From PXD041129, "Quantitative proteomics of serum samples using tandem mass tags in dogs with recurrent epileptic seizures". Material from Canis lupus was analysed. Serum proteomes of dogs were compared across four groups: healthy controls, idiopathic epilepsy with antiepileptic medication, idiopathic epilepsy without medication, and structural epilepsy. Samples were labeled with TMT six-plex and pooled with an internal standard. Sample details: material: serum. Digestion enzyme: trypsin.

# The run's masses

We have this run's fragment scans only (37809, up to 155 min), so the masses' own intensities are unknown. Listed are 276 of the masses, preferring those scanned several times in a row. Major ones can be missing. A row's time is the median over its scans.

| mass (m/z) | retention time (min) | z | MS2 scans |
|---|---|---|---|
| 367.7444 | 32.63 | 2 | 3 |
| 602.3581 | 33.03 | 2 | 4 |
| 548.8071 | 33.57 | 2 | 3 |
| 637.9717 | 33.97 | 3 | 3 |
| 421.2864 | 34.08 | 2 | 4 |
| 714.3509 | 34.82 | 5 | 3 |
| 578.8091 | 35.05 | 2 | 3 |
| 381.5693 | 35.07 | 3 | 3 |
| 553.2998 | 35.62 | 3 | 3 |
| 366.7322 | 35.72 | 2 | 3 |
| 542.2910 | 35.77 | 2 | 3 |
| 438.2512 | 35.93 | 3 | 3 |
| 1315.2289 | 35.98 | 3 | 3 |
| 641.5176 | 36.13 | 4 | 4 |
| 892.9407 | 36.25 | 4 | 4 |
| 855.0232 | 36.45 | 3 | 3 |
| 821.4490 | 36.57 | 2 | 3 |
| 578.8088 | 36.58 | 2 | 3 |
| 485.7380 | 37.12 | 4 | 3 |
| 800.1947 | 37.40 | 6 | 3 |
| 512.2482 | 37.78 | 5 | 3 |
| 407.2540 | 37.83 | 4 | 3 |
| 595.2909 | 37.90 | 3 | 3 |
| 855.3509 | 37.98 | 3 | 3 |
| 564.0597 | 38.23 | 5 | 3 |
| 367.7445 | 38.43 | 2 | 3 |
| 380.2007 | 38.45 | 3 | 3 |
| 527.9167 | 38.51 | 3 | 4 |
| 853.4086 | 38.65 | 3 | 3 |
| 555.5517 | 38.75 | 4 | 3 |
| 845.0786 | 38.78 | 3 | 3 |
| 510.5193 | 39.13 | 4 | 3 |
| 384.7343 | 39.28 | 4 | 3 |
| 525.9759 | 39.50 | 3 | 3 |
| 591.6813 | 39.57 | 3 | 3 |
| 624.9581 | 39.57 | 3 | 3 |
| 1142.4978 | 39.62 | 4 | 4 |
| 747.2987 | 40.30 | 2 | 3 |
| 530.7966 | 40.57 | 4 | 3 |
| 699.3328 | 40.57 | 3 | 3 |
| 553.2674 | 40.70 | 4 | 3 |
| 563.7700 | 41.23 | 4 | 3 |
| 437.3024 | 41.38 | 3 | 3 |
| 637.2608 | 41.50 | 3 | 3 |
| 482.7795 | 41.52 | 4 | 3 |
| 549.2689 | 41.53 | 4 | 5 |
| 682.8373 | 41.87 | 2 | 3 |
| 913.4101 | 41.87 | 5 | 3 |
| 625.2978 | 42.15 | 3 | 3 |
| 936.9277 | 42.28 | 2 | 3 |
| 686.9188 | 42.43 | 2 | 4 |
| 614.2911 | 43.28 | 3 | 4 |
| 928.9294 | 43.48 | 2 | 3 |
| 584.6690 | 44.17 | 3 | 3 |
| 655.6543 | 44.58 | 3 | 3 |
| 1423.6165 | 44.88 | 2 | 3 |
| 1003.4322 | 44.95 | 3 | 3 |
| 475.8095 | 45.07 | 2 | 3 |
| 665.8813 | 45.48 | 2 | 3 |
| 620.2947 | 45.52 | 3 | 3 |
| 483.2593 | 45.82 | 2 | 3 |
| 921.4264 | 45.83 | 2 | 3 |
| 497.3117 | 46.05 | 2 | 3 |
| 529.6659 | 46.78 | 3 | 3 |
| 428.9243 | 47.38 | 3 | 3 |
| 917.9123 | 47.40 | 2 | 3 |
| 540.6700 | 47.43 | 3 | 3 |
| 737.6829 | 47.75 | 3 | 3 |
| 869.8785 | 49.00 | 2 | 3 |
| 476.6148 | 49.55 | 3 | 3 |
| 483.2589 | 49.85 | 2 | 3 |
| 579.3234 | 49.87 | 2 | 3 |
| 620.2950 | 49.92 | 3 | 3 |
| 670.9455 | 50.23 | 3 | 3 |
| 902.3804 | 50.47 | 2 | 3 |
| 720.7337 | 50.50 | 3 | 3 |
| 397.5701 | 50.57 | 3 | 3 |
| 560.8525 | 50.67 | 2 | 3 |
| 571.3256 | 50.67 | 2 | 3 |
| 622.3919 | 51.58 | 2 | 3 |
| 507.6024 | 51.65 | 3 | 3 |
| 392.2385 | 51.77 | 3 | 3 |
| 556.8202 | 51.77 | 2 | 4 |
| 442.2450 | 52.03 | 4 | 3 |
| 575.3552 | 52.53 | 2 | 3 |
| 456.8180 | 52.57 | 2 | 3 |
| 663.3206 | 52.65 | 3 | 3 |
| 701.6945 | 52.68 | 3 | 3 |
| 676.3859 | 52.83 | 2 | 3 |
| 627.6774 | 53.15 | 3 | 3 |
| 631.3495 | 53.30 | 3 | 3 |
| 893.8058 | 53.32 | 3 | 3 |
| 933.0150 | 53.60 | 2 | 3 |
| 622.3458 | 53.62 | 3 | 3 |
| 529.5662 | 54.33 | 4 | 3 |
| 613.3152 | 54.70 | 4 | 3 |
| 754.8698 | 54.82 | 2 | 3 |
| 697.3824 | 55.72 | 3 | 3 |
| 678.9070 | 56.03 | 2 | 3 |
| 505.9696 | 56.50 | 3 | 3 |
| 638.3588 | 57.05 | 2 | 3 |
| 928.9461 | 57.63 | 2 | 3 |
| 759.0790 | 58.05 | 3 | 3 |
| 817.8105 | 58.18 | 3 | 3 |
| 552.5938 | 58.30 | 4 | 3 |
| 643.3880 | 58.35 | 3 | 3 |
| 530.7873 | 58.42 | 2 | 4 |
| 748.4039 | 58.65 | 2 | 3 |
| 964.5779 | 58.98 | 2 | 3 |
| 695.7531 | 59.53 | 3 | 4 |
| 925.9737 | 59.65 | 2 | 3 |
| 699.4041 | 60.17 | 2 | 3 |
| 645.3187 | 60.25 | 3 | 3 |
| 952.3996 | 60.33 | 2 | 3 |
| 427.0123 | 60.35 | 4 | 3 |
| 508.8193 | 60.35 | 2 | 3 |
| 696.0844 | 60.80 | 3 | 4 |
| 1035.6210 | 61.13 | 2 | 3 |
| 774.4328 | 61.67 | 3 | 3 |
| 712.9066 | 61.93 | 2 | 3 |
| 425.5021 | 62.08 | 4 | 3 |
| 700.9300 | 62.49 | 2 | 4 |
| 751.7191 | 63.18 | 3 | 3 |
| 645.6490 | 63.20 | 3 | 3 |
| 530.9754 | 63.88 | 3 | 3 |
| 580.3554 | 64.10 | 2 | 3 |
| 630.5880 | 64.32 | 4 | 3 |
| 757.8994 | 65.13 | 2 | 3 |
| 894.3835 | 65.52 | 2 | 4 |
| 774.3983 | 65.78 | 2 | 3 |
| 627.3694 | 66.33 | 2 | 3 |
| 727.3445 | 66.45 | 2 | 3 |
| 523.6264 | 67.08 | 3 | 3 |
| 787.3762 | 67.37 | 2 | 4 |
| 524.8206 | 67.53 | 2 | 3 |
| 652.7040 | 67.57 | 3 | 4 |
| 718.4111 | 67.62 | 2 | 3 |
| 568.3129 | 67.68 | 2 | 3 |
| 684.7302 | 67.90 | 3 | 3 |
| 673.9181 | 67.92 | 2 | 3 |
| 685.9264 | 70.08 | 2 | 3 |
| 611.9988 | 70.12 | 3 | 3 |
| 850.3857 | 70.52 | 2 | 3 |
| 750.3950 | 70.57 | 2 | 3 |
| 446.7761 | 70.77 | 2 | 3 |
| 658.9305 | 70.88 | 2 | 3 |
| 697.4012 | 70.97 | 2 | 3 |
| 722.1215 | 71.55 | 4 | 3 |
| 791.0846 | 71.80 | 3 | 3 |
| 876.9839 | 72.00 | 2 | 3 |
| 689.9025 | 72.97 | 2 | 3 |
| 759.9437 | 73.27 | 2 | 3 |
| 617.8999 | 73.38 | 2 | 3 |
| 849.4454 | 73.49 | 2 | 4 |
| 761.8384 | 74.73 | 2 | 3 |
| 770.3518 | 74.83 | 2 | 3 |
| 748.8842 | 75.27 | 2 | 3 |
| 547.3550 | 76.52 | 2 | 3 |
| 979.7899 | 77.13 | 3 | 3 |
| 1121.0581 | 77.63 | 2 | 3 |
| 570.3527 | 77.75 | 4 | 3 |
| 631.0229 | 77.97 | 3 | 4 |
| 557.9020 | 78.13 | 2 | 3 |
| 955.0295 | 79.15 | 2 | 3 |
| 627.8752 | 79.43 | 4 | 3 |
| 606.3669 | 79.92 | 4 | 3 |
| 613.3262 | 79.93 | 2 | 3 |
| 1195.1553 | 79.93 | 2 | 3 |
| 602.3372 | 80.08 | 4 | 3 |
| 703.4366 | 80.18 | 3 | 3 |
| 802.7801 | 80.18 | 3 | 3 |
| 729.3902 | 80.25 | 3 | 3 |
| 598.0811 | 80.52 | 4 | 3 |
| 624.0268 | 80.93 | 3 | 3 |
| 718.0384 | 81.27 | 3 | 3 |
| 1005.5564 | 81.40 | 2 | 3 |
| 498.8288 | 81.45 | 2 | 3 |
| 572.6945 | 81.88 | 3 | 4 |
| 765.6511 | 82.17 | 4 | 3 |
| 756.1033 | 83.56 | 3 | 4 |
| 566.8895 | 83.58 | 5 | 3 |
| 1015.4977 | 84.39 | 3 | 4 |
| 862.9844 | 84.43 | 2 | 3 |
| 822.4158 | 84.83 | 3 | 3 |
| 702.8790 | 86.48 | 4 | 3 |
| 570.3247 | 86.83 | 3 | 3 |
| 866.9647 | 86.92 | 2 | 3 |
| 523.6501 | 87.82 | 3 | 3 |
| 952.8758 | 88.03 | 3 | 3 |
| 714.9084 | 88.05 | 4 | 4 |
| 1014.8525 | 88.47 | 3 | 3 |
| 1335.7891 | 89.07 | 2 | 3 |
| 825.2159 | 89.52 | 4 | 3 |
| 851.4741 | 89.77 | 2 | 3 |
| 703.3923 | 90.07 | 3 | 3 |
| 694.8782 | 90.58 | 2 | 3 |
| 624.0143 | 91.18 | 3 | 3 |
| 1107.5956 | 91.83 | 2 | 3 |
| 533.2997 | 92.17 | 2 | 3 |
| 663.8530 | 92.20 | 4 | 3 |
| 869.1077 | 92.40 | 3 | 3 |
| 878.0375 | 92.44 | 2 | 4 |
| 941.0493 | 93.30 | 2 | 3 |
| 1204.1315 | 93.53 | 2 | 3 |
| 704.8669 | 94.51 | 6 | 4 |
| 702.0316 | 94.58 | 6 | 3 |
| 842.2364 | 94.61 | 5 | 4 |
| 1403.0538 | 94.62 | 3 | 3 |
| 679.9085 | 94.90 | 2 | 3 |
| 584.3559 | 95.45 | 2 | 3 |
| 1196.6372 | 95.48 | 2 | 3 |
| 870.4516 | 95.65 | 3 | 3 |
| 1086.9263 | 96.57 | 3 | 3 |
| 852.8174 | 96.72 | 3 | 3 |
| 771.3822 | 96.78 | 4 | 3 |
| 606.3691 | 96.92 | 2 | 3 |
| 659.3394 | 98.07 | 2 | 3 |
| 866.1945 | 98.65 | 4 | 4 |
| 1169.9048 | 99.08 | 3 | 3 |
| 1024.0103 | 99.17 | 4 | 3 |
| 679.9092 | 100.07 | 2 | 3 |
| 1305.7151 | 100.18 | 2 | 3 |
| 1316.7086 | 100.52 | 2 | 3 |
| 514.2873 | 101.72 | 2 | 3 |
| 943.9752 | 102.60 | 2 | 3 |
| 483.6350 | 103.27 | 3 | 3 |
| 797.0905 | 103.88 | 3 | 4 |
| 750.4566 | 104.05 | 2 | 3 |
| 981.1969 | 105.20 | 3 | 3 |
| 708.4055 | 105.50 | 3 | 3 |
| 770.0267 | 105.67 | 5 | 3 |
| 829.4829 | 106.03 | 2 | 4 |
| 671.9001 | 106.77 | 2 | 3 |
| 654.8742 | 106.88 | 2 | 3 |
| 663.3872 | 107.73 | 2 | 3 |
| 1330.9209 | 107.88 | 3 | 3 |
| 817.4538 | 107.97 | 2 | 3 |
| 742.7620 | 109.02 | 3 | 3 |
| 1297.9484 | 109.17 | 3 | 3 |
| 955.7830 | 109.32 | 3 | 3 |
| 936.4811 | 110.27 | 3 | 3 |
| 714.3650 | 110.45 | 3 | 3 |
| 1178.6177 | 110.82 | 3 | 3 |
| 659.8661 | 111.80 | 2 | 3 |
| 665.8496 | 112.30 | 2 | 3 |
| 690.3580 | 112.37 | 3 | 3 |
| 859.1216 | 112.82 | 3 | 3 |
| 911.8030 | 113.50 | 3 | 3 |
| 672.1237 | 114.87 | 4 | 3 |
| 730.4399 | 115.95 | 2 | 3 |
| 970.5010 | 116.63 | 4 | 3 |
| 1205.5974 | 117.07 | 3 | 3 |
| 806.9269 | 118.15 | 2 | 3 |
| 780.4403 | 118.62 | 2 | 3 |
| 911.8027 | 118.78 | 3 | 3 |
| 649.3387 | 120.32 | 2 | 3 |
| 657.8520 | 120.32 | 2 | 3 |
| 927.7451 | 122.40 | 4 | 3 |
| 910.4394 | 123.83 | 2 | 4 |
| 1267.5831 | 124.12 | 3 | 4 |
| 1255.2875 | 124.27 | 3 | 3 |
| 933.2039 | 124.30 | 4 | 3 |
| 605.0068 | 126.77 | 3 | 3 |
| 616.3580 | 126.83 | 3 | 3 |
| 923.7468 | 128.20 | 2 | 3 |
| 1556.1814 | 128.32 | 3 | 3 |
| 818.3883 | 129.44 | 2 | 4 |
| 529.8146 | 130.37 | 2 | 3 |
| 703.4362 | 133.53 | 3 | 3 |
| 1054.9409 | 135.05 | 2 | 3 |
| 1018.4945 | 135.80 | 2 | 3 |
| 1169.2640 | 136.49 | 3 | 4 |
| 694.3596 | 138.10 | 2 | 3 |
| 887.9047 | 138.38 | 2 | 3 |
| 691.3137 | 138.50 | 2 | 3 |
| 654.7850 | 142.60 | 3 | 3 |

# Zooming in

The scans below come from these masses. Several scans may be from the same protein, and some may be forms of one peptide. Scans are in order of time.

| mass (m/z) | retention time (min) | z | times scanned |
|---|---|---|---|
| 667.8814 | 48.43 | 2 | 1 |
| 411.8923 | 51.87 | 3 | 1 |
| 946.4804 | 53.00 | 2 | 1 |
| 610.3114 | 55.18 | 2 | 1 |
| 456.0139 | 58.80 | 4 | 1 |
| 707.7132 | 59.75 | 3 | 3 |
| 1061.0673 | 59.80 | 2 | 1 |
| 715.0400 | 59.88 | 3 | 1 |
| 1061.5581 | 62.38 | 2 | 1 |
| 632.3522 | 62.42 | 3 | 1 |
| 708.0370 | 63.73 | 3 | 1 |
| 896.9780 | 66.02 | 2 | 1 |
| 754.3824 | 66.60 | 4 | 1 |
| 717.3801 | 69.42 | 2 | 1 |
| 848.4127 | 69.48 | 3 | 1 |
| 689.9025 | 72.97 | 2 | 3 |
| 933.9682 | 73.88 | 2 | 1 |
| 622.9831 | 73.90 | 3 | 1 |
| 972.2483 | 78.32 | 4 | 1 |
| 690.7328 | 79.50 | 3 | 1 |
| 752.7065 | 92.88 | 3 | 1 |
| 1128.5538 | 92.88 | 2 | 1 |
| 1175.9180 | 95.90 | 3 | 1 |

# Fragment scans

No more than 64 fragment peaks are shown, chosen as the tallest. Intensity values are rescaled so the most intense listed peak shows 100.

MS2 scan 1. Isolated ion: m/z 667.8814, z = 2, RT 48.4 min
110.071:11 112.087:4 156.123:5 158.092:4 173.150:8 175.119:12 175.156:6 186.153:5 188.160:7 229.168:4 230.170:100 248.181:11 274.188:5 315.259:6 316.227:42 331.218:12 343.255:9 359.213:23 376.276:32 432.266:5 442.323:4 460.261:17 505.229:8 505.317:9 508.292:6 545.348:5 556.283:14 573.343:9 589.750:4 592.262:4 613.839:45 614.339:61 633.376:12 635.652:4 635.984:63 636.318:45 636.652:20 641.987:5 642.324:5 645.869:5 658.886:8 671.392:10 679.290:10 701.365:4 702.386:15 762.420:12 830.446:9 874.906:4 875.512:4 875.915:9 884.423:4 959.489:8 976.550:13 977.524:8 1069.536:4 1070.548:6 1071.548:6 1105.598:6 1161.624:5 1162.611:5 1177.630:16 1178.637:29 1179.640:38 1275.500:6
Best hit: [+229.1629]-ETIEQEK[+229.1629] (99%)
From: Uncharacterized protein (A0A8I3SBS7)
Peak annotations: [(230.170, "cleaved tag"), (331.218, "a1"), (359.213, "b1"), (376.276, "y1"), (432.266, "a2"), (460.261, "b2"), (505.317, "y2"), (545.348, "a3"), (573.343, "b3"), (633.376, "y3"), (702.386, "b4"), (762.420, "y4"), (830.446, "b5"), (875.512, "y5"), (959.489, "b6"), (976.550, "y6")]

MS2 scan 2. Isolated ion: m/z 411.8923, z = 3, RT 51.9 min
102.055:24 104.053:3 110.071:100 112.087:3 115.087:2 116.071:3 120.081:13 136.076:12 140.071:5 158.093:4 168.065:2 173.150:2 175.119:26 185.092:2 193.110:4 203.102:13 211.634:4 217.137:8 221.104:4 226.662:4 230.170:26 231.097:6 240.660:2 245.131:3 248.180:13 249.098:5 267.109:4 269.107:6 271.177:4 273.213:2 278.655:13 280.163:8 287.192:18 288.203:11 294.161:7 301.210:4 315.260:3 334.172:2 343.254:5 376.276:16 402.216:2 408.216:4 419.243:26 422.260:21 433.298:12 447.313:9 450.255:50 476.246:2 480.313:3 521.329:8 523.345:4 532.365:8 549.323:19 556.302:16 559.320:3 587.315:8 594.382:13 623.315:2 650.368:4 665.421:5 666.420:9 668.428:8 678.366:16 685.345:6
Best hit: [+229.1629]-GYVEHMIR (99%)
From: Haptoglobin (HP, P19006)
Peak annotations: [(102.055, "imm. E"), (104.053, "imm. M"), (110.071, "imm. H"), (112.087, "imm. R-NH3"), (136.076, "imm. Y"), (158.093, "y1-NH3"), (175.119, "y1"), (217.137, "MI-CO internal"), (230.170, "cleaved tag"), (245.131, "MI internal"), (249.098, "EH-H2O internal"), (267.109, "EH internal"), (269.107, "HM internal"), (271.177, "y2-NH3"), (278.655, "y4++"), (287.192, "b1"), (288.203, "y2"), (334.172, "y5-H2O++"), (402.216, "y3-NH3"), (408.216, "b5++"), (419.243, "y3"), (422.260, "a2"), (450.255, "b2"), (521.329, "a3"), (549.323, "b3"), (556.302, "y4"), (650.368, "a4"), (678.366, "b4"), (685.345, "y5")]

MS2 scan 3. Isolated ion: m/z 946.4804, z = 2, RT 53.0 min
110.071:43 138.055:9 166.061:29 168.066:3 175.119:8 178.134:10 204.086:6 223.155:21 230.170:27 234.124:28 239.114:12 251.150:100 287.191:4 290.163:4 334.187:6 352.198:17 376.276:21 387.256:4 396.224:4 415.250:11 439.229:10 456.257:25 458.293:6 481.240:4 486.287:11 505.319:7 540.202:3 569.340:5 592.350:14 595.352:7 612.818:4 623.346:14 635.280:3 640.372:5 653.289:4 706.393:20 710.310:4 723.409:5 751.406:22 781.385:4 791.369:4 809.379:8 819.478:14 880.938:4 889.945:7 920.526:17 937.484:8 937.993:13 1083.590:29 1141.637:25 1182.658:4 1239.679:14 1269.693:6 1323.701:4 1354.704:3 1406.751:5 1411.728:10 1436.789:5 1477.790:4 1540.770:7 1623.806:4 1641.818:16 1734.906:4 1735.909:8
Best hit: LHTEGDGVYTLNSEK[+229.1629] (99%)
From: Haptoglobin (HP, P19006)
Peak annotations: [(110.071, "imm. H"), (223.155, "a2"), (230.170, "cleaved tag"), (239.114, "HT internal"), (251.150, "b2"), (334.187, "b3-H2O"), (352.198, "b3"), (376.276, "y1"), (481.240, "b4"), (505.319, "y2"), (592.350, "y3"), (635.280, "b6-H2O"), (653.289, "b6"), (706.393, "y4"), (710.310, "b7"), (781.385, "a8"), (791.369, "b8-H2O"), (809.379, "b8"), (819.478, "y5"), (880.938, "y14-H2O++"), (889.945, "y14++"), (920.526, "y6"), (937.484, "prec-H2O++"), (937.993, "prec-H2O++ isotope"), (1083.590, "y7"), (1182.658, "y8"), (1239.679, "y9"), (1354.704, "y10"), (1411.728, "y11"), (1540.770, "y12"), (1623.806, "y13-H2O"), (1641.818, "y13")]

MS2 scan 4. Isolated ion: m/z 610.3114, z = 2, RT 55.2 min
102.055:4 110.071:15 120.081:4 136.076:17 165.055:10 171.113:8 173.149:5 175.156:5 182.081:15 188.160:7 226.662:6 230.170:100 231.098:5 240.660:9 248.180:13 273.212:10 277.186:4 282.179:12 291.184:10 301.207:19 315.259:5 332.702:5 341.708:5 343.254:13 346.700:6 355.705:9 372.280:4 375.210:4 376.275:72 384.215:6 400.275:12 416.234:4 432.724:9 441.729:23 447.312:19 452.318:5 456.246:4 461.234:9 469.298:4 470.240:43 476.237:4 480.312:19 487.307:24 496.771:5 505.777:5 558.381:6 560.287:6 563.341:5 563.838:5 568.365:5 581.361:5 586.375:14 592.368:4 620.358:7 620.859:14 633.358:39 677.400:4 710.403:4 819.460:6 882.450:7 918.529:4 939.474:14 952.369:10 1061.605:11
Best hit: [+229.1629]-LHTEGDGVY (99%)
From: Haptoglobin (HP, P19006)
Peak annotations: [(102.055, "imm. E"), (110.071, "imm. H"), (136.076, "imm. Y"), (182.081, "y1"), (230.170, "cleaved tag"), (315.259, "a1"), (343.254, "b1"), (346.700, "b4-H2O++"), (355.705, "b4++"), (375.210, "b5-H2O++"), (384.215, "b5++"), (432.724, "b6-H2O++"), (441.729, "b6++"), (452.318, "a2"), (461.234, "b7-H2O++"), (470.240, "b7++"), (480.312, "b2"), (581.361, "b3"), (710.403, "b4"), (882.450, "b6"), (939.474, "b7")]

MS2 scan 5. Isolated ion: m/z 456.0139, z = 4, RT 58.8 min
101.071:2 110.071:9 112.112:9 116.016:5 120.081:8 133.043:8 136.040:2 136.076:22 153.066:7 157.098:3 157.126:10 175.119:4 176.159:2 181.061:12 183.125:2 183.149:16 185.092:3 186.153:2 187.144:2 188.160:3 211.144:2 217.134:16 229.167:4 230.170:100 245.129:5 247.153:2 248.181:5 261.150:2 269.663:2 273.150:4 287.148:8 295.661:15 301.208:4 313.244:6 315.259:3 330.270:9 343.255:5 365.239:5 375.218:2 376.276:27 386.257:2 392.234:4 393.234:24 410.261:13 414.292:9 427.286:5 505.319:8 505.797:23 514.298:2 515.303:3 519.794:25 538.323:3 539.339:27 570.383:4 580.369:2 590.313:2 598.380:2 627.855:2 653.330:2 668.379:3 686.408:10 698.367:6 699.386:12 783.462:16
Best hit: [+229.1629]-YQC[+57.0215]K[+229.1629]PFYK[+229.1629] (99%)
From: Haptoglobin (HP, P19006)
Peak annotations: [(101.071, "imm. Q"), (120.081, "imm. F"), (133.043, "imm. C(cam)"), (136.076, "imm. Y"), (230.170, "cleaved tag"), (365.239, "a1"), (376.276, "y1"), (392.234, "y4++"), (393.234, "b1"), (519.794, "b4++"), (539.339, "y2"), (653.330, "a3"), (686.408, "y3"), (783.462, "y4")]

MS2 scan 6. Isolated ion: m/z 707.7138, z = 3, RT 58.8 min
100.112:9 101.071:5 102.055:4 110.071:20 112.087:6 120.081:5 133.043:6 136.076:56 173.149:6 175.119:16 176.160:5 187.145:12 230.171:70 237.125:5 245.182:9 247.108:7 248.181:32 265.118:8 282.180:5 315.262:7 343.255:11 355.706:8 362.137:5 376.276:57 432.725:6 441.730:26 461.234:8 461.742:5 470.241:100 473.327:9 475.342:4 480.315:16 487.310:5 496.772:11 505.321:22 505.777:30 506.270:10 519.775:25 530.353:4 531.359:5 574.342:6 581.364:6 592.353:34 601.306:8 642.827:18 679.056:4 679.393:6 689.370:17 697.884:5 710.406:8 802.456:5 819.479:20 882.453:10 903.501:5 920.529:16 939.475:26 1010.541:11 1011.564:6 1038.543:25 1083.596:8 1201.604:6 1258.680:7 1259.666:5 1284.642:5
Relative to scan 3, the neutral mass is about 229.17 Da heavier. The peaks in common include that scan's y1, y2, y3, y5, y6 and y7. Shifted by that mass: scan 3's b2 to 480.315, b3 to 581.364, b4 to 710.406, b6 to 882.453, b7 to 939.475.
Best hit: [+229.1629]-LHTEGDGVYTLNSEK[+229.1629] (99%)
From: Haptoglobin (HP, P19006)
Peak annotations: [(102.055, "imm. E"), (110.071, "imm. H"), (136.076, "imm. Y"), (230.171, "cleaved tag"), (237.125, "YT-CO internal"), (247.108, "YT-H2O internal"), (265.118, "YT internal"), (282.180, "b3-H2O++"), (315.262, "a1"), (343.255, "b1"), (355.706, "b4++"), (376.276, "y1"), (432.725, "b6-H2O++"), (441.730, "b6++"), (461.234, "b7-H2O++"), (470.241, "b7++"), (480.315, "b2"), (487.310, "y2-H2O"), (505.321, "y2"), (519.775, "b8++"), (574.342, "y3-H2O"), (581.364, "b3"), (592.353, "y3"), (601.306, "b9++"), (642.827, "b10-H2O++"), (689.370, "y4-NH3"), (710.406, "b4"), (802.456, "y5-NH3"), (819.479, "y5"), (882.453, "b6"), (903.501, "y6-NH3"), (920.529, "y6"), (939.475, "b7"), (1038.543, "b8"), (1083.596, "y7"), (1201.604, "b9"), (1284.642, "b10-H2O")]

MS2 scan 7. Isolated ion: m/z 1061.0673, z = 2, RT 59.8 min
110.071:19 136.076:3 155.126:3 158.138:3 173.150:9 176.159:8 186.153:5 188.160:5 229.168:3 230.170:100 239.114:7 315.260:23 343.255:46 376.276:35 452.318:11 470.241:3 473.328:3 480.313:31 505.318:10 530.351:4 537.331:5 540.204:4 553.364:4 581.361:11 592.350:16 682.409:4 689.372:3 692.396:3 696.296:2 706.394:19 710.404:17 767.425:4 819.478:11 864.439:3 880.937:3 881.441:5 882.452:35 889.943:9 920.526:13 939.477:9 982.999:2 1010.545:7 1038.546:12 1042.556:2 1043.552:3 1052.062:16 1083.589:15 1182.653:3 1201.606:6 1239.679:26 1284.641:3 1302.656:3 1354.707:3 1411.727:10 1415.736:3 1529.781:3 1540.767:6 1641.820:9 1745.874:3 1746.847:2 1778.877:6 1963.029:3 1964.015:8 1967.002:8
The same neutral mass as scan 6, at another charge. Recurring here: scan 6's b8, b9, y1, y2, y3, y5, y6 and y7.
Best hit: [+229.1629]-LHTEGDGVYTLNSEK[+229.1629] (99%)
From: Haptoglobin (HP, P19006)
Peak annotations: [(110.071, "imm. H"), (136.076, "imm. Y"), (230.170, "cleaved tag"), (239.114, "HT internal"), (315.260, "a1"), (343.255, "b1"), (376.276, "y1"), (452.318, "a2"), (470.241, "b7++"), (480.313, "b2"), (505.318, "y2"), (553.364, "a3"), (581.361, "b3"), (592.350, "y3"), (682.409, "a4"), (689.372, "y4-NH3"), (692.396, "b4-H2O"), (706.394, "y4"), (710.404, "b4"), (767.425, "b5"), (819.478, "y5"), (864.439, "b6-H2O"), (880.937, "y14-H2O++"), (881.441, "y14-H2O++ isotope"), (882.452, "b6"), (889.943, "y14++"), (920.526, "y6"), (939.477, "b7"), (1010.545, "a8"), (1038.546, "b8"), (1052.062, "prec-H2O++"), (1083.589, "y7"), (1182.653, "y8"), (1201.606, "b9"), (1239.679, "y9"), (1284.641, "b10-H2O"), (1302.656, "b10"), (1354.707, "y10"), (1411.727, "y11"), (1415.736, "b11"), (1529.781, "b12"), (1540.767, "y12"), (1641.820, "y13"), (1778.877, "y14")]

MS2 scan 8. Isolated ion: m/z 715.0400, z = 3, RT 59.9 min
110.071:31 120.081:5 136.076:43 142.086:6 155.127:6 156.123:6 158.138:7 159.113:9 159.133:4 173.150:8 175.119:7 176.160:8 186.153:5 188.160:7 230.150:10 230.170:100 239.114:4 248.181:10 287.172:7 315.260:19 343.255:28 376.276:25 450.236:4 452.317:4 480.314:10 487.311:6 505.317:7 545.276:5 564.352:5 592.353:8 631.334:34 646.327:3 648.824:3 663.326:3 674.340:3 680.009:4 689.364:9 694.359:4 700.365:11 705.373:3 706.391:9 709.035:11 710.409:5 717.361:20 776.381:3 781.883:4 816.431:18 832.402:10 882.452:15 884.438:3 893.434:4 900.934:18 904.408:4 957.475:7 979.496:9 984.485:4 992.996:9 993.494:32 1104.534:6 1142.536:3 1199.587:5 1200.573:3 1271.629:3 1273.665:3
Best hit: not identified

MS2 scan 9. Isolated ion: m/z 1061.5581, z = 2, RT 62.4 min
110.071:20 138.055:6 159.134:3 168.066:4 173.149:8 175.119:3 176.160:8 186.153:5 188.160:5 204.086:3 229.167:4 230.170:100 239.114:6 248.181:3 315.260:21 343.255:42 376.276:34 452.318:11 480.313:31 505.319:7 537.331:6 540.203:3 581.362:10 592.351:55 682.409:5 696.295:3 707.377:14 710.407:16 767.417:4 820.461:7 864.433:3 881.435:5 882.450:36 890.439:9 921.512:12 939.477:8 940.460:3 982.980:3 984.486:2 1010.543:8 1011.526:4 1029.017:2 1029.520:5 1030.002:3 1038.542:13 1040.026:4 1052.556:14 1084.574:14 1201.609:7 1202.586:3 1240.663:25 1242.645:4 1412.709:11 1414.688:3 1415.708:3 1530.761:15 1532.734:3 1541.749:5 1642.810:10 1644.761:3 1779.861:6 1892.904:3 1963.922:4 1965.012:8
Relative to scan 7, the neutral mass is about 0.98 Da heavier. Recurring here: that scan's b4, b6, b7, b8, b9, y1, y2 and y3. Moved by the same mass: that scan's b12 to 1530.761, y4 to 707.377, y5 to 820.461, y6 to 921.512, y7 to 1084.574.
Best hit: [+229.1629]-LHTEGDGVYTLN[+0.9840]SEK[+229.1629] (99%)
From: Haptoglobin (HP, P19006)
Peak annotations: [(110.071, "imm. H"), (230.170, "cleaved tag"), (239.114, "HT internal"), (315.260, "a1"), (343.255, "b1"), (376.276, "y1"), (452.318, "a2"), (480.313, "b2"), (505.319, "y2"), (581.362, "b3"), (592.351, "y3"), (682.409, "a4"), (707.377, "y4"), (710.407, "b4"), (820.461, "y5"), (881.435, "y14-H2O++"), (882.450, "b6"), (890.439, "y14++"), (921.512, "y6"), (939.477, "b7"), (1010.543, "a8"), (1038.542, "b8"), (1052.556, "prec-H2O++"), (1084.574, "y7"), (1201.609, "b9"), (1240.663, "y9"), (1412.709, "y11"), (1530.761, "b12"), (1541.749, "y12"), (1642.810, "y13"), (1779.861, "y14")]

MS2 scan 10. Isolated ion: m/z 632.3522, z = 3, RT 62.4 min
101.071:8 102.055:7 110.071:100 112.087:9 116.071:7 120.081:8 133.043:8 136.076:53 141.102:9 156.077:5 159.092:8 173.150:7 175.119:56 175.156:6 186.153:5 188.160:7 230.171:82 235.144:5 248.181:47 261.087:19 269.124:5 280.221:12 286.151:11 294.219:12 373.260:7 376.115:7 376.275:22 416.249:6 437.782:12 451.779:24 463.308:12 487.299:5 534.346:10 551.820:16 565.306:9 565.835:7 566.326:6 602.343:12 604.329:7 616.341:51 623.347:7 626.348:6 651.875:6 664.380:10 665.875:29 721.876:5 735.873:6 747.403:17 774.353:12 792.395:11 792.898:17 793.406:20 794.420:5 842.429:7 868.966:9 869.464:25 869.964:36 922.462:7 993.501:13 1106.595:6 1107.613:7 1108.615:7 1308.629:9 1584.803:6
Best hit: [+229.1629]-K[+229.1629]WEAEEVYVQR (99%)
From: Alpha-2-glycoprotein 1, zinc-binding (AZGP1, A0A8C0Z0R3)
Peak annotations: [(101.071, "imm. Q"), (102.055, "imm. E"), (112.087, "imm. R-NH3"), (136.076, "imm. Y"), (159.092, "imm. W"), (175.119, "y1"), (230.171, "cleaved tag"), (286.151, "y2-NH3"), (294.219, "b1++"), (451.779, "b3++"), (487.299, "b4++"), (551.820, "b5++"), (565.306, "y4"), (616.341, "b6++"), (626.348, "prec-H2O+++"), (664.380, "y5"), (665.875, "b7++"), (747.403, "b8++"), (922.462, "y7"), (993.501, "y8"), (1308.629, "y10")]

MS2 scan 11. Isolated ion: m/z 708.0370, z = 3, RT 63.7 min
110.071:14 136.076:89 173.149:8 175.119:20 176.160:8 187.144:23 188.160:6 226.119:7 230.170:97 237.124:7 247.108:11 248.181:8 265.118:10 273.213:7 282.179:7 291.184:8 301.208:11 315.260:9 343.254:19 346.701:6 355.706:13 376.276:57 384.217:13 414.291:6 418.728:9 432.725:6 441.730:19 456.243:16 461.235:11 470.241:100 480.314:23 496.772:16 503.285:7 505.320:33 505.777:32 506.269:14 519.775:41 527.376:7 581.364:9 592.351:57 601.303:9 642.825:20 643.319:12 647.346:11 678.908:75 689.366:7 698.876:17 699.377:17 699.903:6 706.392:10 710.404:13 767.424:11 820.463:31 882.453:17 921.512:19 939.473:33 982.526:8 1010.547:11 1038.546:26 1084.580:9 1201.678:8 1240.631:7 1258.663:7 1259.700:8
The same neutral mass as scan 9, at another charge. Shared peaks include that scan's b7, b8, y1, y2, y3, y5, y6 and y7.
Best hit: [+229.1629]-LHTEGDGVYTLN[+0.9840]SEK[+229.1629] (75%)
From: Haptoglobin (HP, P19006), if the peptide is right
Peak annotations: [(110.071, "imm. H"), (136.076, "imm. Y"), (230.170, "cleaved tag"), (237.124, "YT-CO internal"), (247.108, "YT-H2O internal"), (265.118, "YT internal"), (282.179, "b3-H2O++"), (291.184, "b3++"), (315.260, "a1"), (343.254, "b1"), (346.701, "b4-H2O++"), (355.706, "b4++"), (376.276, "y1"), (384.217, "b5++"), (432.725, "b6-H2O++"), (441.730, "b6++"), (461.235, "b7-H2O++"), (470.241, "b7++"), (480.314, "b2"), (505.320, "y2"), (519.775, "b8++"), (581.364, "b3"), (592.351, "y3"), (601.303, "b9++"), (642.825, "b10-H2O++"), (689.366, "y4-H2O"), (710.404, "b4"), (767.424, "b5"), (820.463, "y5"), (882.453, "b6"), (921.512, "y6"), (939.473, "b7"), (1010.547, "a8"), (1038.546, "b8"), (1084.580, "y7")]

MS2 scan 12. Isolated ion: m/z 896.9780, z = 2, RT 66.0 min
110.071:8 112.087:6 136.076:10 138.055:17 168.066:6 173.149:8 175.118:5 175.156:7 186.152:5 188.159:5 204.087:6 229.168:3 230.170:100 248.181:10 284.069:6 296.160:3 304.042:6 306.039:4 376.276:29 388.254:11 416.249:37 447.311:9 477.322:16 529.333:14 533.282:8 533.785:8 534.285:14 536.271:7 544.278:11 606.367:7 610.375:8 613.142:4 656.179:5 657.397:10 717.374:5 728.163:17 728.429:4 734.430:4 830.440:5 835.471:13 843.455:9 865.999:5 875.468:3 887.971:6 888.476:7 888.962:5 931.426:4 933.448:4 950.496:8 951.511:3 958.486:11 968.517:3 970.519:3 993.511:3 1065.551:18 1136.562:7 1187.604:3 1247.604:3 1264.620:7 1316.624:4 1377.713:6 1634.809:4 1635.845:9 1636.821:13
Best hit: [+229.1629]-WIQADDTQETK[+229.1629] (99%)
From: Alpha-2-glycoprotein 1, zinc-binding (AZGP1, A0A8C0Z0R3)
Peak annotations: [(230.170, "cleaved tag"), (376.276, "y1"), (388.254, "a1"), (416.249, "b1"), (477.322, "y2"), (529.333, "b2"), (606.367, "y3"), (657.397, "b3"), (728.429, "b4"), (734.430, "y4"), (835.471, "y5"), (843.455, "b5"), (887.971, "prec-H2O++"), (888.476, "prec-H2O++ isotope"), (950.496, "y6"), (958.486, "b6"), (1136.562, "y8"), (1247.604, "y9-NH3"), (1264.620, "y9"), (1316.624, "b9"), (1377.713, "y10")]

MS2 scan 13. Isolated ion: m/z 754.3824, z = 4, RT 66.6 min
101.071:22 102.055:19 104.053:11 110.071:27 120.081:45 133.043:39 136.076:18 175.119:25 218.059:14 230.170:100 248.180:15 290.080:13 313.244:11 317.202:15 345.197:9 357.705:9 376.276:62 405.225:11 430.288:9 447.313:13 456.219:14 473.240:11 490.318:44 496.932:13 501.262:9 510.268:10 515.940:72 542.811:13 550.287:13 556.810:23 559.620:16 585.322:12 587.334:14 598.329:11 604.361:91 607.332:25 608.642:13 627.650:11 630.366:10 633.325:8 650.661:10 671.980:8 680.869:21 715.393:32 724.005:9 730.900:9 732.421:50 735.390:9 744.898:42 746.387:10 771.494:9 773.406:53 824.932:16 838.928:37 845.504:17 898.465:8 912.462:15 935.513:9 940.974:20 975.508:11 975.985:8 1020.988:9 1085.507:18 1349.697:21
Best hit: [+229.1629]-DK[+229.1629]EGSHTFQGMFGC[+57.0215]ELQNNK[+229.1629] (99%)
From: Alpha-2-glycoprotein 1, zinc-binding (AZGP1, A0A8C0Z0R3)
Peak annotations: [(101.071, "imm. Q"), (102.055, "imm. E"), (104.053, "imm. M"), (110.071, "imm. H"), (120.081, "imm. F"), (133.043, "imm. C(cam)"), (218.059, "GC[+57.0215] internal"), (230.170, "cleaved tag"), (290.080, "C[+57.0215]E internal"), (317.202, "a1"), (345.197, "b1"), (376.276, "y1"), (405.225, "b7+++"), (490.318, "y2"), (496.932, "b9+++"), (515.940, "b10+++"), (556.810, "b6++"), (559.620, "b11+++"), (587.334, "y3-NH3"), (598.329, "b7-H2O++"), (604.361, "y3"), (607.332, "b7++"), (608.642, "b12+++"), (627.650, "b13+++"), (680.869, "b8++"), (715.393, "y4-NH3"), (724.005, "b15+++"), (732.421, "y4"), (744.898, "b9++"), (773.406, "b10++"), (838.928, "b11++"), (845.504, "y5"), (912.462, "b12++"), (940.974, "b13++"), (1020.988, "b14++"), (1085.507, "b15++")]

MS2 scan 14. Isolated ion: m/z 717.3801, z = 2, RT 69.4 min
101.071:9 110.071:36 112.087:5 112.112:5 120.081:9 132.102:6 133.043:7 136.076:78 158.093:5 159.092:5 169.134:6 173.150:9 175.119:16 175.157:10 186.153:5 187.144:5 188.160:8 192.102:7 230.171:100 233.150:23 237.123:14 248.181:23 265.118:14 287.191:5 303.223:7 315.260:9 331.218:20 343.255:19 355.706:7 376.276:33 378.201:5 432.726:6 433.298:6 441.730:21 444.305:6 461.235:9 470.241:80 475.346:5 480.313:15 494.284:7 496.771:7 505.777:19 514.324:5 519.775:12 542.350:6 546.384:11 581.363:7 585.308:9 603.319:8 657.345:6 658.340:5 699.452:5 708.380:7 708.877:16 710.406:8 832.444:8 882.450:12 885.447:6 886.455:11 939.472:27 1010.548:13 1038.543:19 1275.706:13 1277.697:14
Compared with scan 4, this peptide measures about 214.14 Da heavier. Shared peaks include that scan's b1, b2, b3, b4, b6, b6++, b7 and b7++.
Best hit: [+229.1629]-LHTEGDGVYTL (99%)
From: Haptoglobin (HP, P19006)
Peak annotations: [(110.071, "imm. H"), (132.102, "y1"), (136.076, "imm. Y"), (230.171, "cleaved tag"), (233.150, "y2"), (237.123, "YT-CO internal"), (265.118, "YT internal"), (315.260, "a1"), (343.255, "b1"), (378.201, "y3-H2O"), (432.726, "b6-H2O++"), (441.730, "b6++"), (461.235, "b7-H2O++"), (470.241, "b7++"), (480.313, "b2"), (519.775, "b8++"), (581.363, "b3"), (708.380, "prec-H2O++"), (710.406, "b4"), (882.450, "b6"), (939.472, "b7"), (1010.548, "a8"), (1038.543, "b8")]

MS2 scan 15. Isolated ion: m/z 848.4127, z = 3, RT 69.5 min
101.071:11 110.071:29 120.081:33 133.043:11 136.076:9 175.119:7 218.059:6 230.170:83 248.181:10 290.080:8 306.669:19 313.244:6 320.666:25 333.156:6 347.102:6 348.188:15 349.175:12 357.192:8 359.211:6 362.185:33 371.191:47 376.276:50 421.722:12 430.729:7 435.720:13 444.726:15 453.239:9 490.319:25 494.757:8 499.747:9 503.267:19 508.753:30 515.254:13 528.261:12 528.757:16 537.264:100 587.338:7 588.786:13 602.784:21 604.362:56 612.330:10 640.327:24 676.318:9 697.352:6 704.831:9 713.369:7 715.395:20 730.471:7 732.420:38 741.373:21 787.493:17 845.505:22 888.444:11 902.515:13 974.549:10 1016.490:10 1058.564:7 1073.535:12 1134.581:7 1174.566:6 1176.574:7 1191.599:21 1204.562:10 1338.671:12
Best hit: [+229.1629]-EGSHTFQGMFGC[+57.0215]ELQNNK[+229.1629] at M+1 (99%)
From: Alpha-2-glycoprotein 1, zinc-binding (AZGP1, A0A8C0Z0R3)
Peak annotations: [(101.071, "imm. Q"), (110.071, "imm. H"), (120.081, "imm. F"), (133.043, "imm. C(cam)"), (218.059, "GC[+57.0215] internal"), (230.170, "cleaved tag"), (290.080, "C[+57.0215]E internal"), (320.666, "b4++"), (333.156, "FQG internal"), (347.102, "GC[+57.0215]E internal"), (359.211, "b1"), (362.185, "b5-H2O++"), (371.191, "b5++"), (376.276, "y1"), (435.720, "b6-H2O++"), (444.726, "b6++"), (490.319, "y2"), (499.747, "b7-H2O++"), (503.267, "b3"), (508.753, "b7++"), (528.261, "b8-H2O++"), (537.264, "b8++"), (587.338, "y3-NH3"), (602.784, "b9++"), (604.362, "y3"), (612.330, "a4"), (640.327, "b4"), (676.318, "b10++"), (704.831, "b11++"), (715.395, "y4-NH3"), (732.420, "y4"), (741.373, "b5"), (845.505, "y5"), (888.444, "b6"), (974.549, "y6"), (1134.581, "y7"), (1174.566, "y8-NH3"), (1176.574, "a9"), (1191.599, "y8"), (1204.562, "b9"), (1338.671, "y9")]

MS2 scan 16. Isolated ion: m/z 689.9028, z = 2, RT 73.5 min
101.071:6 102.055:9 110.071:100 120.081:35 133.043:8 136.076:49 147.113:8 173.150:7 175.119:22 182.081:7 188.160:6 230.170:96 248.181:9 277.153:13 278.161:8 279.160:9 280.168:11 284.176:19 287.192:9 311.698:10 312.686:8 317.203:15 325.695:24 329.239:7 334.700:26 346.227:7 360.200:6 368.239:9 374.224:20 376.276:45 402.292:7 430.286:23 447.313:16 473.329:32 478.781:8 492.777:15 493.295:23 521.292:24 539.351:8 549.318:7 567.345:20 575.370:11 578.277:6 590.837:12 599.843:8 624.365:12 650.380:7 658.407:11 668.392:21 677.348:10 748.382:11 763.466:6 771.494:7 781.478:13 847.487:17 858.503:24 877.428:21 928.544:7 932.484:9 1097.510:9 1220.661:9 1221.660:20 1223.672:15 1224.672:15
Best hit: [+229.1629]-GSFPWQAK[+229.1629] (90%)
From: Haptoglobin (HP, P19006)
Peak annotations: [(101.071, "imm. Q"), (120.081, "imm. F"), (230.170, "cleaved tag"), (287.192, "b1"), (346.227, "a2"), (374.224, "b2"), (376.276, "y1"), (430.286, "y2-NH3"), (447.313, "y2"), (493.295, "a3"), (521.292, "b3"), (575.370, "y3"), (858.503, "y5"), (932.484, "b6")]

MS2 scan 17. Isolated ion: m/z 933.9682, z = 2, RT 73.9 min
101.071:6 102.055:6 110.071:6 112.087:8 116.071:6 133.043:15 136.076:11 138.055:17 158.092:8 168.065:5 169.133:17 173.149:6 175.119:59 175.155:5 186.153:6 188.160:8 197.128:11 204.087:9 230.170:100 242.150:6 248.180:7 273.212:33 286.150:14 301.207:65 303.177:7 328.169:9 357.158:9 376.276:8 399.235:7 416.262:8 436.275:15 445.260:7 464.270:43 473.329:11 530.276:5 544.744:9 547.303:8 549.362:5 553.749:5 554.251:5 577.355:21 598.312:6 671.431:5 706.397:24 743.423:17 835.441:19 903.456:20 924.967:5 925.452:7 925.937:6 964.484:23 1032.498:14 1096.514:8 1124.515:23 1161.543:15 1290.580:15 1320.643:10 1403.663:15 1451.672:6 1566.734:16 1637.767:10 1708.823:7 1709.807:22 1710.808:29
Best hit: [+229.1629]-AYLEEEC[+57.0215]PVMLQR (99%)
From: Alpha-2-glycoprotein 1, zinc-binding (AZGP1, A0A8C0Z0R3)
Peak annotations: [(101.071, "imm. Q"), (102.055, "imm. E"), (112.087, "imm. R-NH3"), (133.043, "imm. C(cam)"), (136.076, "imm. Y"), (158.092, "y1-NH3"), (169.133, "PV-CO internal"), (175.119, "y1"), (197.128, "PV internal"), (230.170, "cleaved tag"), (242.150, "LQ internal"), (273.212, "a1"), (286.150, "y2-NH3"), (301.207, "b1"), (303.177, "y2"), (328.169, "PVM internal"), (357.158, "C[+57.0215]PV internal"), (399.235, "y3-NH3"), (416.262, "y3"), (436.275, "a2"), (464.270, "b2"), (530.276, "y4-NH3"), (547.303, "y4"), (549.362, "a3"), (577.355, "b3"), (706.397, "b4"), (743.423, "y6"), (835.441, "b5"), (903.456, "y7"), (924.967, "prec-H2O++"), (925.452, "prec-NH3++"), (964.484, "b6"), (1032.498, "y8"), (1096.514, "a7"), (1124.515, "b7"), (1161.543, "y9"), (1290.580, "y10"), (1320.643, "b9"), (1403.663, "y11"), (1451.672, "b10"), (1566.734, "y12")]

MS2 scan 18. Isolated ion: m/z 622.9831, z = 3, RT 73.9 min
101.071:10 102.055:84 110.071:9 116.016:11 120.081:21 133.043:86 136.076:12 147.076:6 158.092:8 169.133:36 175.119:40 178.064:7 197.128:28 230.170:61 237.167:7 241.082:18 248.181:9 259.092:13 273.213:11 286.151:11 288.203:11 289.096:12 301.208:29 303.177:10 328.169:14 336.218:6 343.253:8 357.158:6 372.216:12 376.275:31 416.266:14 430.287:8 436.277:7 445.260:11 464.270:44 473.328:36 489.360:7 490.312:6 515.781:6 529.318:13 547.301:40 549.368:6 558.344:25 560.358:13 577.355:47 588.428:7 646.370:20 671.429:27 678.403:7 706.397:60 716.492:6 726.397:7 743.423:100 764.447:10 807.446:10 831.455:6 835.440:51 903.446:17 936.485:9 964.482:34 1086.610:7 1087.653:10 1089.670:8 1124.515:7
The same neutral mass as scan 17, at another charge and at about the same time. Shared peaks include scan 17's b6, b7, y1, y2, y3, y4, y6 and y7.
Best hit: [+229.1629]-AYLEEEC[+57.0215]PVMLQR (99%)
From: Alpha-2-glycoprotein 1, zinc-binding (AZGP1, A0A8C0Z0R3)
Peak annotations: [(101.071, "imm. Q"), (102.055, "imm. E"), (133.043, "imm. C(cam)"), (136.076, "imm. Y"), (158.092, "y1-NH3"), (169.133, "PV-CO internal"), (175.119, "y1"), (197.128, "PV internal"), (230.170, "cleaved tag"), (241.082, "EE-H2O internal"), (259.092, "EE internal"), (273.213, "a1"), (286.151, "y2-NH3"), (301.208, "b1"), (303.177, "y2"), (328.169, "PVM internal"), (357.158, "C[+57.0215]PV internal"), (372.216, "y6++"), (416.266, "y3"), (436.277, "a2"), (464.270, "b2"), (547.301, "y4"), (577.355, "b3"), (646.370, "y5"), (678.403, "a4"), (706.397, "b4"), (726.397, "y6-NH3"), (743.423, "y6"), (807.446, "a5"), (835.440, "b5"), (903.446, "y7"), (936.485, "a6"), (964.482, "b6"), (1124.515, "b7")]

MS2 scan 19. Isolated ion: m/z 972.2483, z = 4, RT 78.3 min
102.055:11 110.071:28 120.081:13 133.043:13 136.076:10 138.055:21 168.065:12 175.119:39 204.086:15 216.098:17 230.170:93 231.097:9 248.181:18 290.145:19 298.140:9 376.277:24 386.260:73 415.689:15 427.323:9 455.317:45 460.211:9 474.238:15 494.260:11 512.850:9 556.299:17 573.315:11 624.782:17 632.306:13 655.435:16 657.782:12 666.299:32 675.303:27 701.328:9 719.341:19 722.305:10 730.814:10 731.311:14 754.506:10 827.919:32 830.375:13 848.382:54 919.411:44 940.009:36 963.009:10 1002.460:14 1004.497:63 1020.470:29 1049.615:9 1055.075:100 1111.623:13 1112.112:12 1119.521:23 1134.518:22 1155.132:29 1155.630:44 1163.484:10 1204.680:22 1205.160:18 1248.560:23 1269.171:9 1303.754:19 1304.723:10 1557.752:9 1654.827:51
Best hit: [+229.1629]-EDTGSEATNNTEVSLPK[+229.1629]PPVIEN[+0.9840]GYVEHMIR (99%)
From: Haptoglobin (HP, P19006)
Peak annotations: [(102.055, "imm. E"), (110.071, "imm. H"), (136.076, "imm. Y"), (175.119, "y1"), (216.098, "TN internal"), (230.170, "cleaved tag"), (231.097, "TE internal"), (427.323, "PK[+229.1629]-CO internal"), (455.317, "PK[+229.1629] internal"), (474.238, "b2"), (556.299, "y4"), (624.782, "y10++"), (632.306, "b4"), (655.435, "SLPK[+229.1629] internal"), (701.328, "b5-H2O"), (719.341, "b5"), (827.919, "y14++"), (830.375, "b6-H2O"), (848.382, "b6"), (919.411, "b7"), (1002.460, "b8-H2O"), (1004.497, "y8"), (1020.470, "b8"), (1055.075, "y16++"), (1111.623, "y17++"), (1119.521, "y9"), (1134.518, "b9"), (1155.132, "y18++"), (1155.630, "y18++ isotope"), (1204.680, "y19++"), (1248.560, "b10"), (1269.171, "y20++"), (1557.752, "y13"), (1654.827, "y14")]

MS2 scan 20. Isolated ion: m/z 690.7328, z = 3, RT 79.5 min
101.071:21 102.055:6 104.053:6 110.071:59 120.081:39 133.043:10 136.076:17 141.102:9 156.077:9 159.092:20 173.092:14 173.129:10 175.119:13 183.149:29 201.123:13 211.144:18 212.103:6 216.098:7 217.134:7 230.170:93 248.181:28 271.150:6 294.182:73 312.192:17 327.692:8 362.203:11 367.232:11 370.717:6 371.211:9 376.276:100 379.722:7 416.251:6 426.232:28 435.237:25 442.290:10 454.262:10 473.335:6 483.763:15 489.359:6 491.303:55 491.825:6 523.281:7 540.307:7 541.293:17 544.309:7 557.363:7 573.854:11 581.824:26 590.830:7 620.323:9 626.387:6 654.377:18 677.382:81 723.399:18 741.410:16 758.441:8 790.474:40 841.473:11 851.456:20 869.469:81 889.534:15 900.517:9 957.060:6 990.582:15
Best hit: [+229.1629]-HSSLSQPLTVLWDK[+229.1629] at M+1 (99%)
From: Alpha-2-glycoprotein 1, zinc-binding (AZGP1, A0A8C0Z0R3)
Peak annotations: [(101.071, "imm. Q"), (110.071, "imm. H"), (159.092, "imm. W"), (173.129, "SL-CO internal"), (183.149, "PL-CO internal"), (201.123, "SL internal"), (211.144, "PL internal"), (216.098, "SQ internal"), (230.170, "cleaved tag"), (271.150, "b3++"), (294.182, "PLT-H2O internal"), (312.192, "PLT internal"), (327.692, "b4++"), (362.203, "b5-H2O++"), (367.232, "b1"), (371.211, "b5++"), (376.276, "y1"), (426.232, "b6-H2O++"), (435.237, "b6++"), (454.262, "b2"), (483.763, "b7++"), (491.303, "y2"), (523.281, "b3-H2O"), (540.307, "b8++"), (541.293, "b3"), (581.824, "b9-H2O++"), (590.830, "b9++"), (626.387, "a4"), (654.377, "b4"), (677.382, "y3"), (723.399, "b5-H2O"), (741.410, "b5"), (790.474, "y4"), (841.473, "a6"), (851.456, "b6-H2O"), (869.469, "b6"), (889.534, "y5"), (990.582, "y6")]

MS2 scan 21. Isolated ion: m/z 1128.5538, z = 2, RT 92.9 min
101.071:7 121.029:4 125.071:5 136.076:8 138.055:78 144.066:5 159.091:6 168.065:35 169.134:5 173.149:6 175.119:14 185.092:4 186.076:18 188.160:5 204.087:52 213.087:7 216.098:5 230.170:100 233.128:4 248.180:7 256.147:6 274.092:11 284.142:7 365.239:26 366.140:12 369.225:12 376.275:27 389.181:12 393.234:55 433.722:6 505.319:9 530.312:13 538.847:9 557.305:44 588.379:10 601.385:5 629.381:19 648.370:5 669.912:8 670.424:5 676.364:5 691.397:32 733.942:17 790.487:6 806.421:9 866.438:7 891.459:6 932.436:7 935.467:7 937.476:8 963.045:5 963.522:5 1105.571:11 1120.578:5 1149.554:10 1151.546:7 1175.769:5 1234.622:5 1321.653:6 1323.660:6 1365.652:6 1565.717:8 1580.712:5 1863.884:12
Best hit: [+229.1629]-YPWSQMEGIEDWEK[+229.1629] (99%)
From: Alpha-2-glycoprotein 1, zinc-binding (AZGP1, A0A8C0Z0R3)
Peak annotations: [(101.071, "imm. Q"), (136.076, "imm. Y"), (159.091, "imm. W"), (230.170, "cleaved tag"), (365.239, "a1"), (376.275, "y1"), (393.234, "b1"), (505.319, "y2"), (648.370, "a3"), (676.364, "b3"), (691.397, "y3"), (806.421, "y4"), (891.459, "b5"), (932.436, "y13++"), (935.467, "y5"), (1105.571, "y7"), (1151.546, "b7"), (1234.622, "y8"), (1321.653, "b9"), (1365.652, "y9"), (1565.717, "b11"), (1863.884, "y13")]

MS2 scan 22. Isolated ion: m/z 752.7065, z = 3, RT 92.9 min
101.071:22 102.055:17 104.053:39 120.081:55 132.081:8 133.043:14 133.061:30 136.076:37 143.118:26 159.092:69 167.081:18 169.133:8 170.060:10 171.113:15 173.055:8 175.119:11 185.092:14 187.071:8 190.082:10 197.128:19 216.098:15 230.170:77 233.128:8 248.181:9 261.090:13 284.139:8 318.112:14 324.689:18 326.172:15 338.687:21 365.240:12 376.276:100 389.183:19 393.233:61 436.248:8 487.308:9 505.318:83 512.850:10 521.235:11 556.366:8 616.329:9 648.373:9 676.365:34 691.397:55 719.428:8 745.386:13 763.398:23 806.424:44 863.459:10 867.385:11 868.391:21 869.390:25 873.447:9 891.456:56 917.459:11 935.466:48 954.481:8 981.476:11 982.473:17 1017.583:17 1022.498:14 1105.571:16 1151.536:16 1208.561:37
Same neutral mass as scan 21, in a different charge state and at about the same time. The peaks in common include that scan's b5, b7, y1, y2, y3, y4, y5 and y7.
Best hit: [+229.1629]-YPWSQMEGIEDWEK[+229.1629] (99%)
From: Alpha-2-glycoprotein 1, zinc-binding (AZGP1, A0A8C0Z0R3)
Peak annotations: [(101.071, "imm. Q"), (102.055, "imm. E"), (104.053, "imm. M"), (136.076, "imm. Y"), (143.118, "GI-CO internal"), (159.092, "imm. W"), (171.113, "GI internal"), (187.071, "EG internal"), (216.098, "SQ internal"), (230.170, "cleaved tag"), (261.090, "ME internal"), (284.139, "PW internal"), (318.112, "MEG internal"), (365.240, "a1"), (376.276, "y1"), (393.233, "b1"), (487.308, "y2-H2O"), (505.318, "y2"), (648.373, "a3"), (676.365, "b3"), (691.397, "y3"), (745.386, "b4-H2O"), (763.398, "b4"), (806.424, "y4"), (863.459, "a5"), (873.447, "b5-H2O"), (891.456, "b5"), (917.459, "y5-H2O"), (935.466, "y5"), (1022.498, "b6"), (1105.571, "y7"), (1151.536, "b7"), (1208.561, "b8")]

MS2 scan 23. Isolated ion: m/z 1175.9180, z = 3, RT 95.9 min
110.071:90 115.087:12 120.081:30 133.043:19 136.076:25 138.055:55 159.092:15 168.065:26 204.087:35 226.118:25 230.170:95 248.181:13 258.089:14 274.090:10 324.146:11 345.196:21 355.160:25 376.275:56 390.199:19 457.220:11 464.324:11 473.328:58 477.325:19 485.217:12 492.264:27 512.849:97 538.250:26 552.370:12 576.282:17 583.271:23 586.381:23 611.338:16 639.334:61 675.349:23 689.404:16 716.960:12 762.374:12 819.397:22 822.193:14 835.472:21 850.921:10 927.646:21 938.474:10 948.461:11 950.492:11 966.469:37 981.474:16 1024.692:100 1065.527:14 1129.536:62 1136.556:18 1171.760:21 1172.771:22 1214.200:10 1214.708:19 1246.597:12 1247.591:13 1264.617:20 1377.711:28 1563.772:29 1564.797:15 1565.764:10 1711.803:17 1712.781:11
Best hit: [+229.1629]-C[+57.0215]WVSGFYPQEIDLHWIQADDTQETK[+229.1629] at M+1 (99%)
From: Alpha-2-glycoprotein 1, zinc-binding (AZGP1, A0A8C0Z0R3)
Peak annotations: [(110.071, "imm. H"), (120.081, "imm. F"), (133.043, "imm. C(cam)"), (136.076, "imm. Y"), (159.092, "imm. W"), (230.170, "cleaved tag"), (355.160, "PQE internal"), (376.275, "y1"), (390.199, "b1"), (477.325, "y2"), (576.282, "b2"), (583.271, "PQEID internal"), (675.349, "b3"), (762.374, "b4"), (819.397, "b5"), (835.472, "y5"), (850.921, "y12++"), (938.474, "a6"), (948.461, "b6-H2O"), (950.492, "y6"), (966.469, "b6"), (981.474, "b14++"), (1065.527, "y7"), (1129.536, "b7"), (1136.556, "y8"), (1246.597, "y9-H2O"), (1247.591, "y9-NH3"), (1264.617, "y9"), (1377.711, "y10"), (1563.772, "y11"), (1711.803, "b12")]

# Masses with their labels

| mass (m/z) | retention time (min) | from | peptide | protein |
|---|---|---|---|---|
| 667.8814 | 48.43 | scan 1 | [+229.1629]-ETIEQEK[+229.1629] | Uncharacterized protein (A0A8I3SBS7) |
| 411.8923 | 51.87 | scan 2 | [+229.1629]-GYVEHMIR | HP |
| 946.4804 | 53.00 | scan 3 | LHTEGDGVYTLNSEK[+229.1629] | HP |
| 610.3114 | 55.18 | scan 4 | [+229.1629]-LHTEGDGVY | HP |
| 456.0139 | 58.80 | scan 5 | [+229.1629]-YQC[+57.0215]K[+229.1629]PFYK[+229.1629] | HP |
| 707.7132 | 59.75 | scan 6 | [+229.1629]-LHTEGDGVYTLNSEK[+229.1629] | HP |
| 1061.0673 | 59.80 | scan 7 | [+229.1629]-LHTEGDGVYTLNSEK[+229.1629] | HP |
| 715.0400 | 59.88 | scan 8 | unlabelled | - |
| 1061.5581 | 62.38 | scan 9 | [+229.1629]-LHTEGDGVYTLN[+0.9840]SEK[+229.1629] | HP |
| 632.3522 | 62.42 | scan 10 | [+229.1629]-K[+229.1629]WEAEEVYVQR | AZGP1 |
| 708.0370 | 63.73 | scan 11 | [+229.1629]-LHTEGDGVYTLN[+0.9840]SEK[+229.1629] (uncertain) | HP, if the peptide is right |
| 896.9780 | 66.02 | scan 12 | [+229.1629]-WIQADDTQETK[+229.1629] | AZGP1 |
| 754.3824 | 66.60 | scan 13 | [+229.1629]-DK[+229.1629]EGSHTFQGMFGC[+57.0215]ELQNNK[+229.1629] | AZGP1 |
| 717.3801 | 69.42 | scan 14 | [+229.1629]-LHTEGDGVYTL | HP |
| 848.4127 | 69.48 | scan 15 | [+229.1629]-EGSHTFQGMFGC[+57.0215]ELQNNK[+229.1629] at M+1 | AZGP1 |
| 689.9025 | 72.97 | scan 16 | [+229.1629]-GSFPWQAK[+229.1629] | HP |
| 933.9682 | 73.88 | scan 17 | [+229.1629]-AYLEEEC[+57.0215]PVMLQR | AZGP1 |
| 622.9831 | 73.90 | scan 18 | [+229.1629]-AYLEEEC[+57.0215]PVMLQR | AZGP1 |
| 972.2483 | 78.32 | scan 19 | [+229.1629]-EDTGSEATNNTEVSLPK[+229.1629]PPVIEN[+0.9840]GYVEHMIR | HP |
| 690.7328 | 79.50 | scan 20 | [+229.1629]-HSSLSQPLTVLWDK[+229.1629] at M+1 | AZGP1 |
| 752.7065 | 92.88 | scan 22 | [+229.1629]-YPWSQMEGIEDWEK[+229.1629] | AZGP1 |
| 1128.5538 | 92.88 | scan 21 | [+229.1629]-YPWSQMEGIEDWEK[+229.1629] | AZGP1 |
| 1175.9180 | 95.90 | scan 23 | [+229.1629]-C[+57.0215]WVSGFYPQEIDLHWIQADDTQETK[+229.1629] at M+1 | AZGP1 |

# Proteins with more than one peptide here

- Scans 2, 3, 4, 5, 6, 7, 9, 14, 16 and 19: 7 peptides of Haptoglobin (HP, P19006). These scans cover residues 1-54 and 94-101 of its 329 residues. Scan 11 may belong here too.
- Scans 10, 12, 13, 15, 17, 18, 20, 21, 22 and 23: 8 peptides of Alpha-2-glycoprotein 1, zinc-binding (AZGP1, A0A8C0Z0R3). These scans cover residues 72-85, 110-129, 167-177, 180-192, 225-249 and 286-299 of its 315 residues.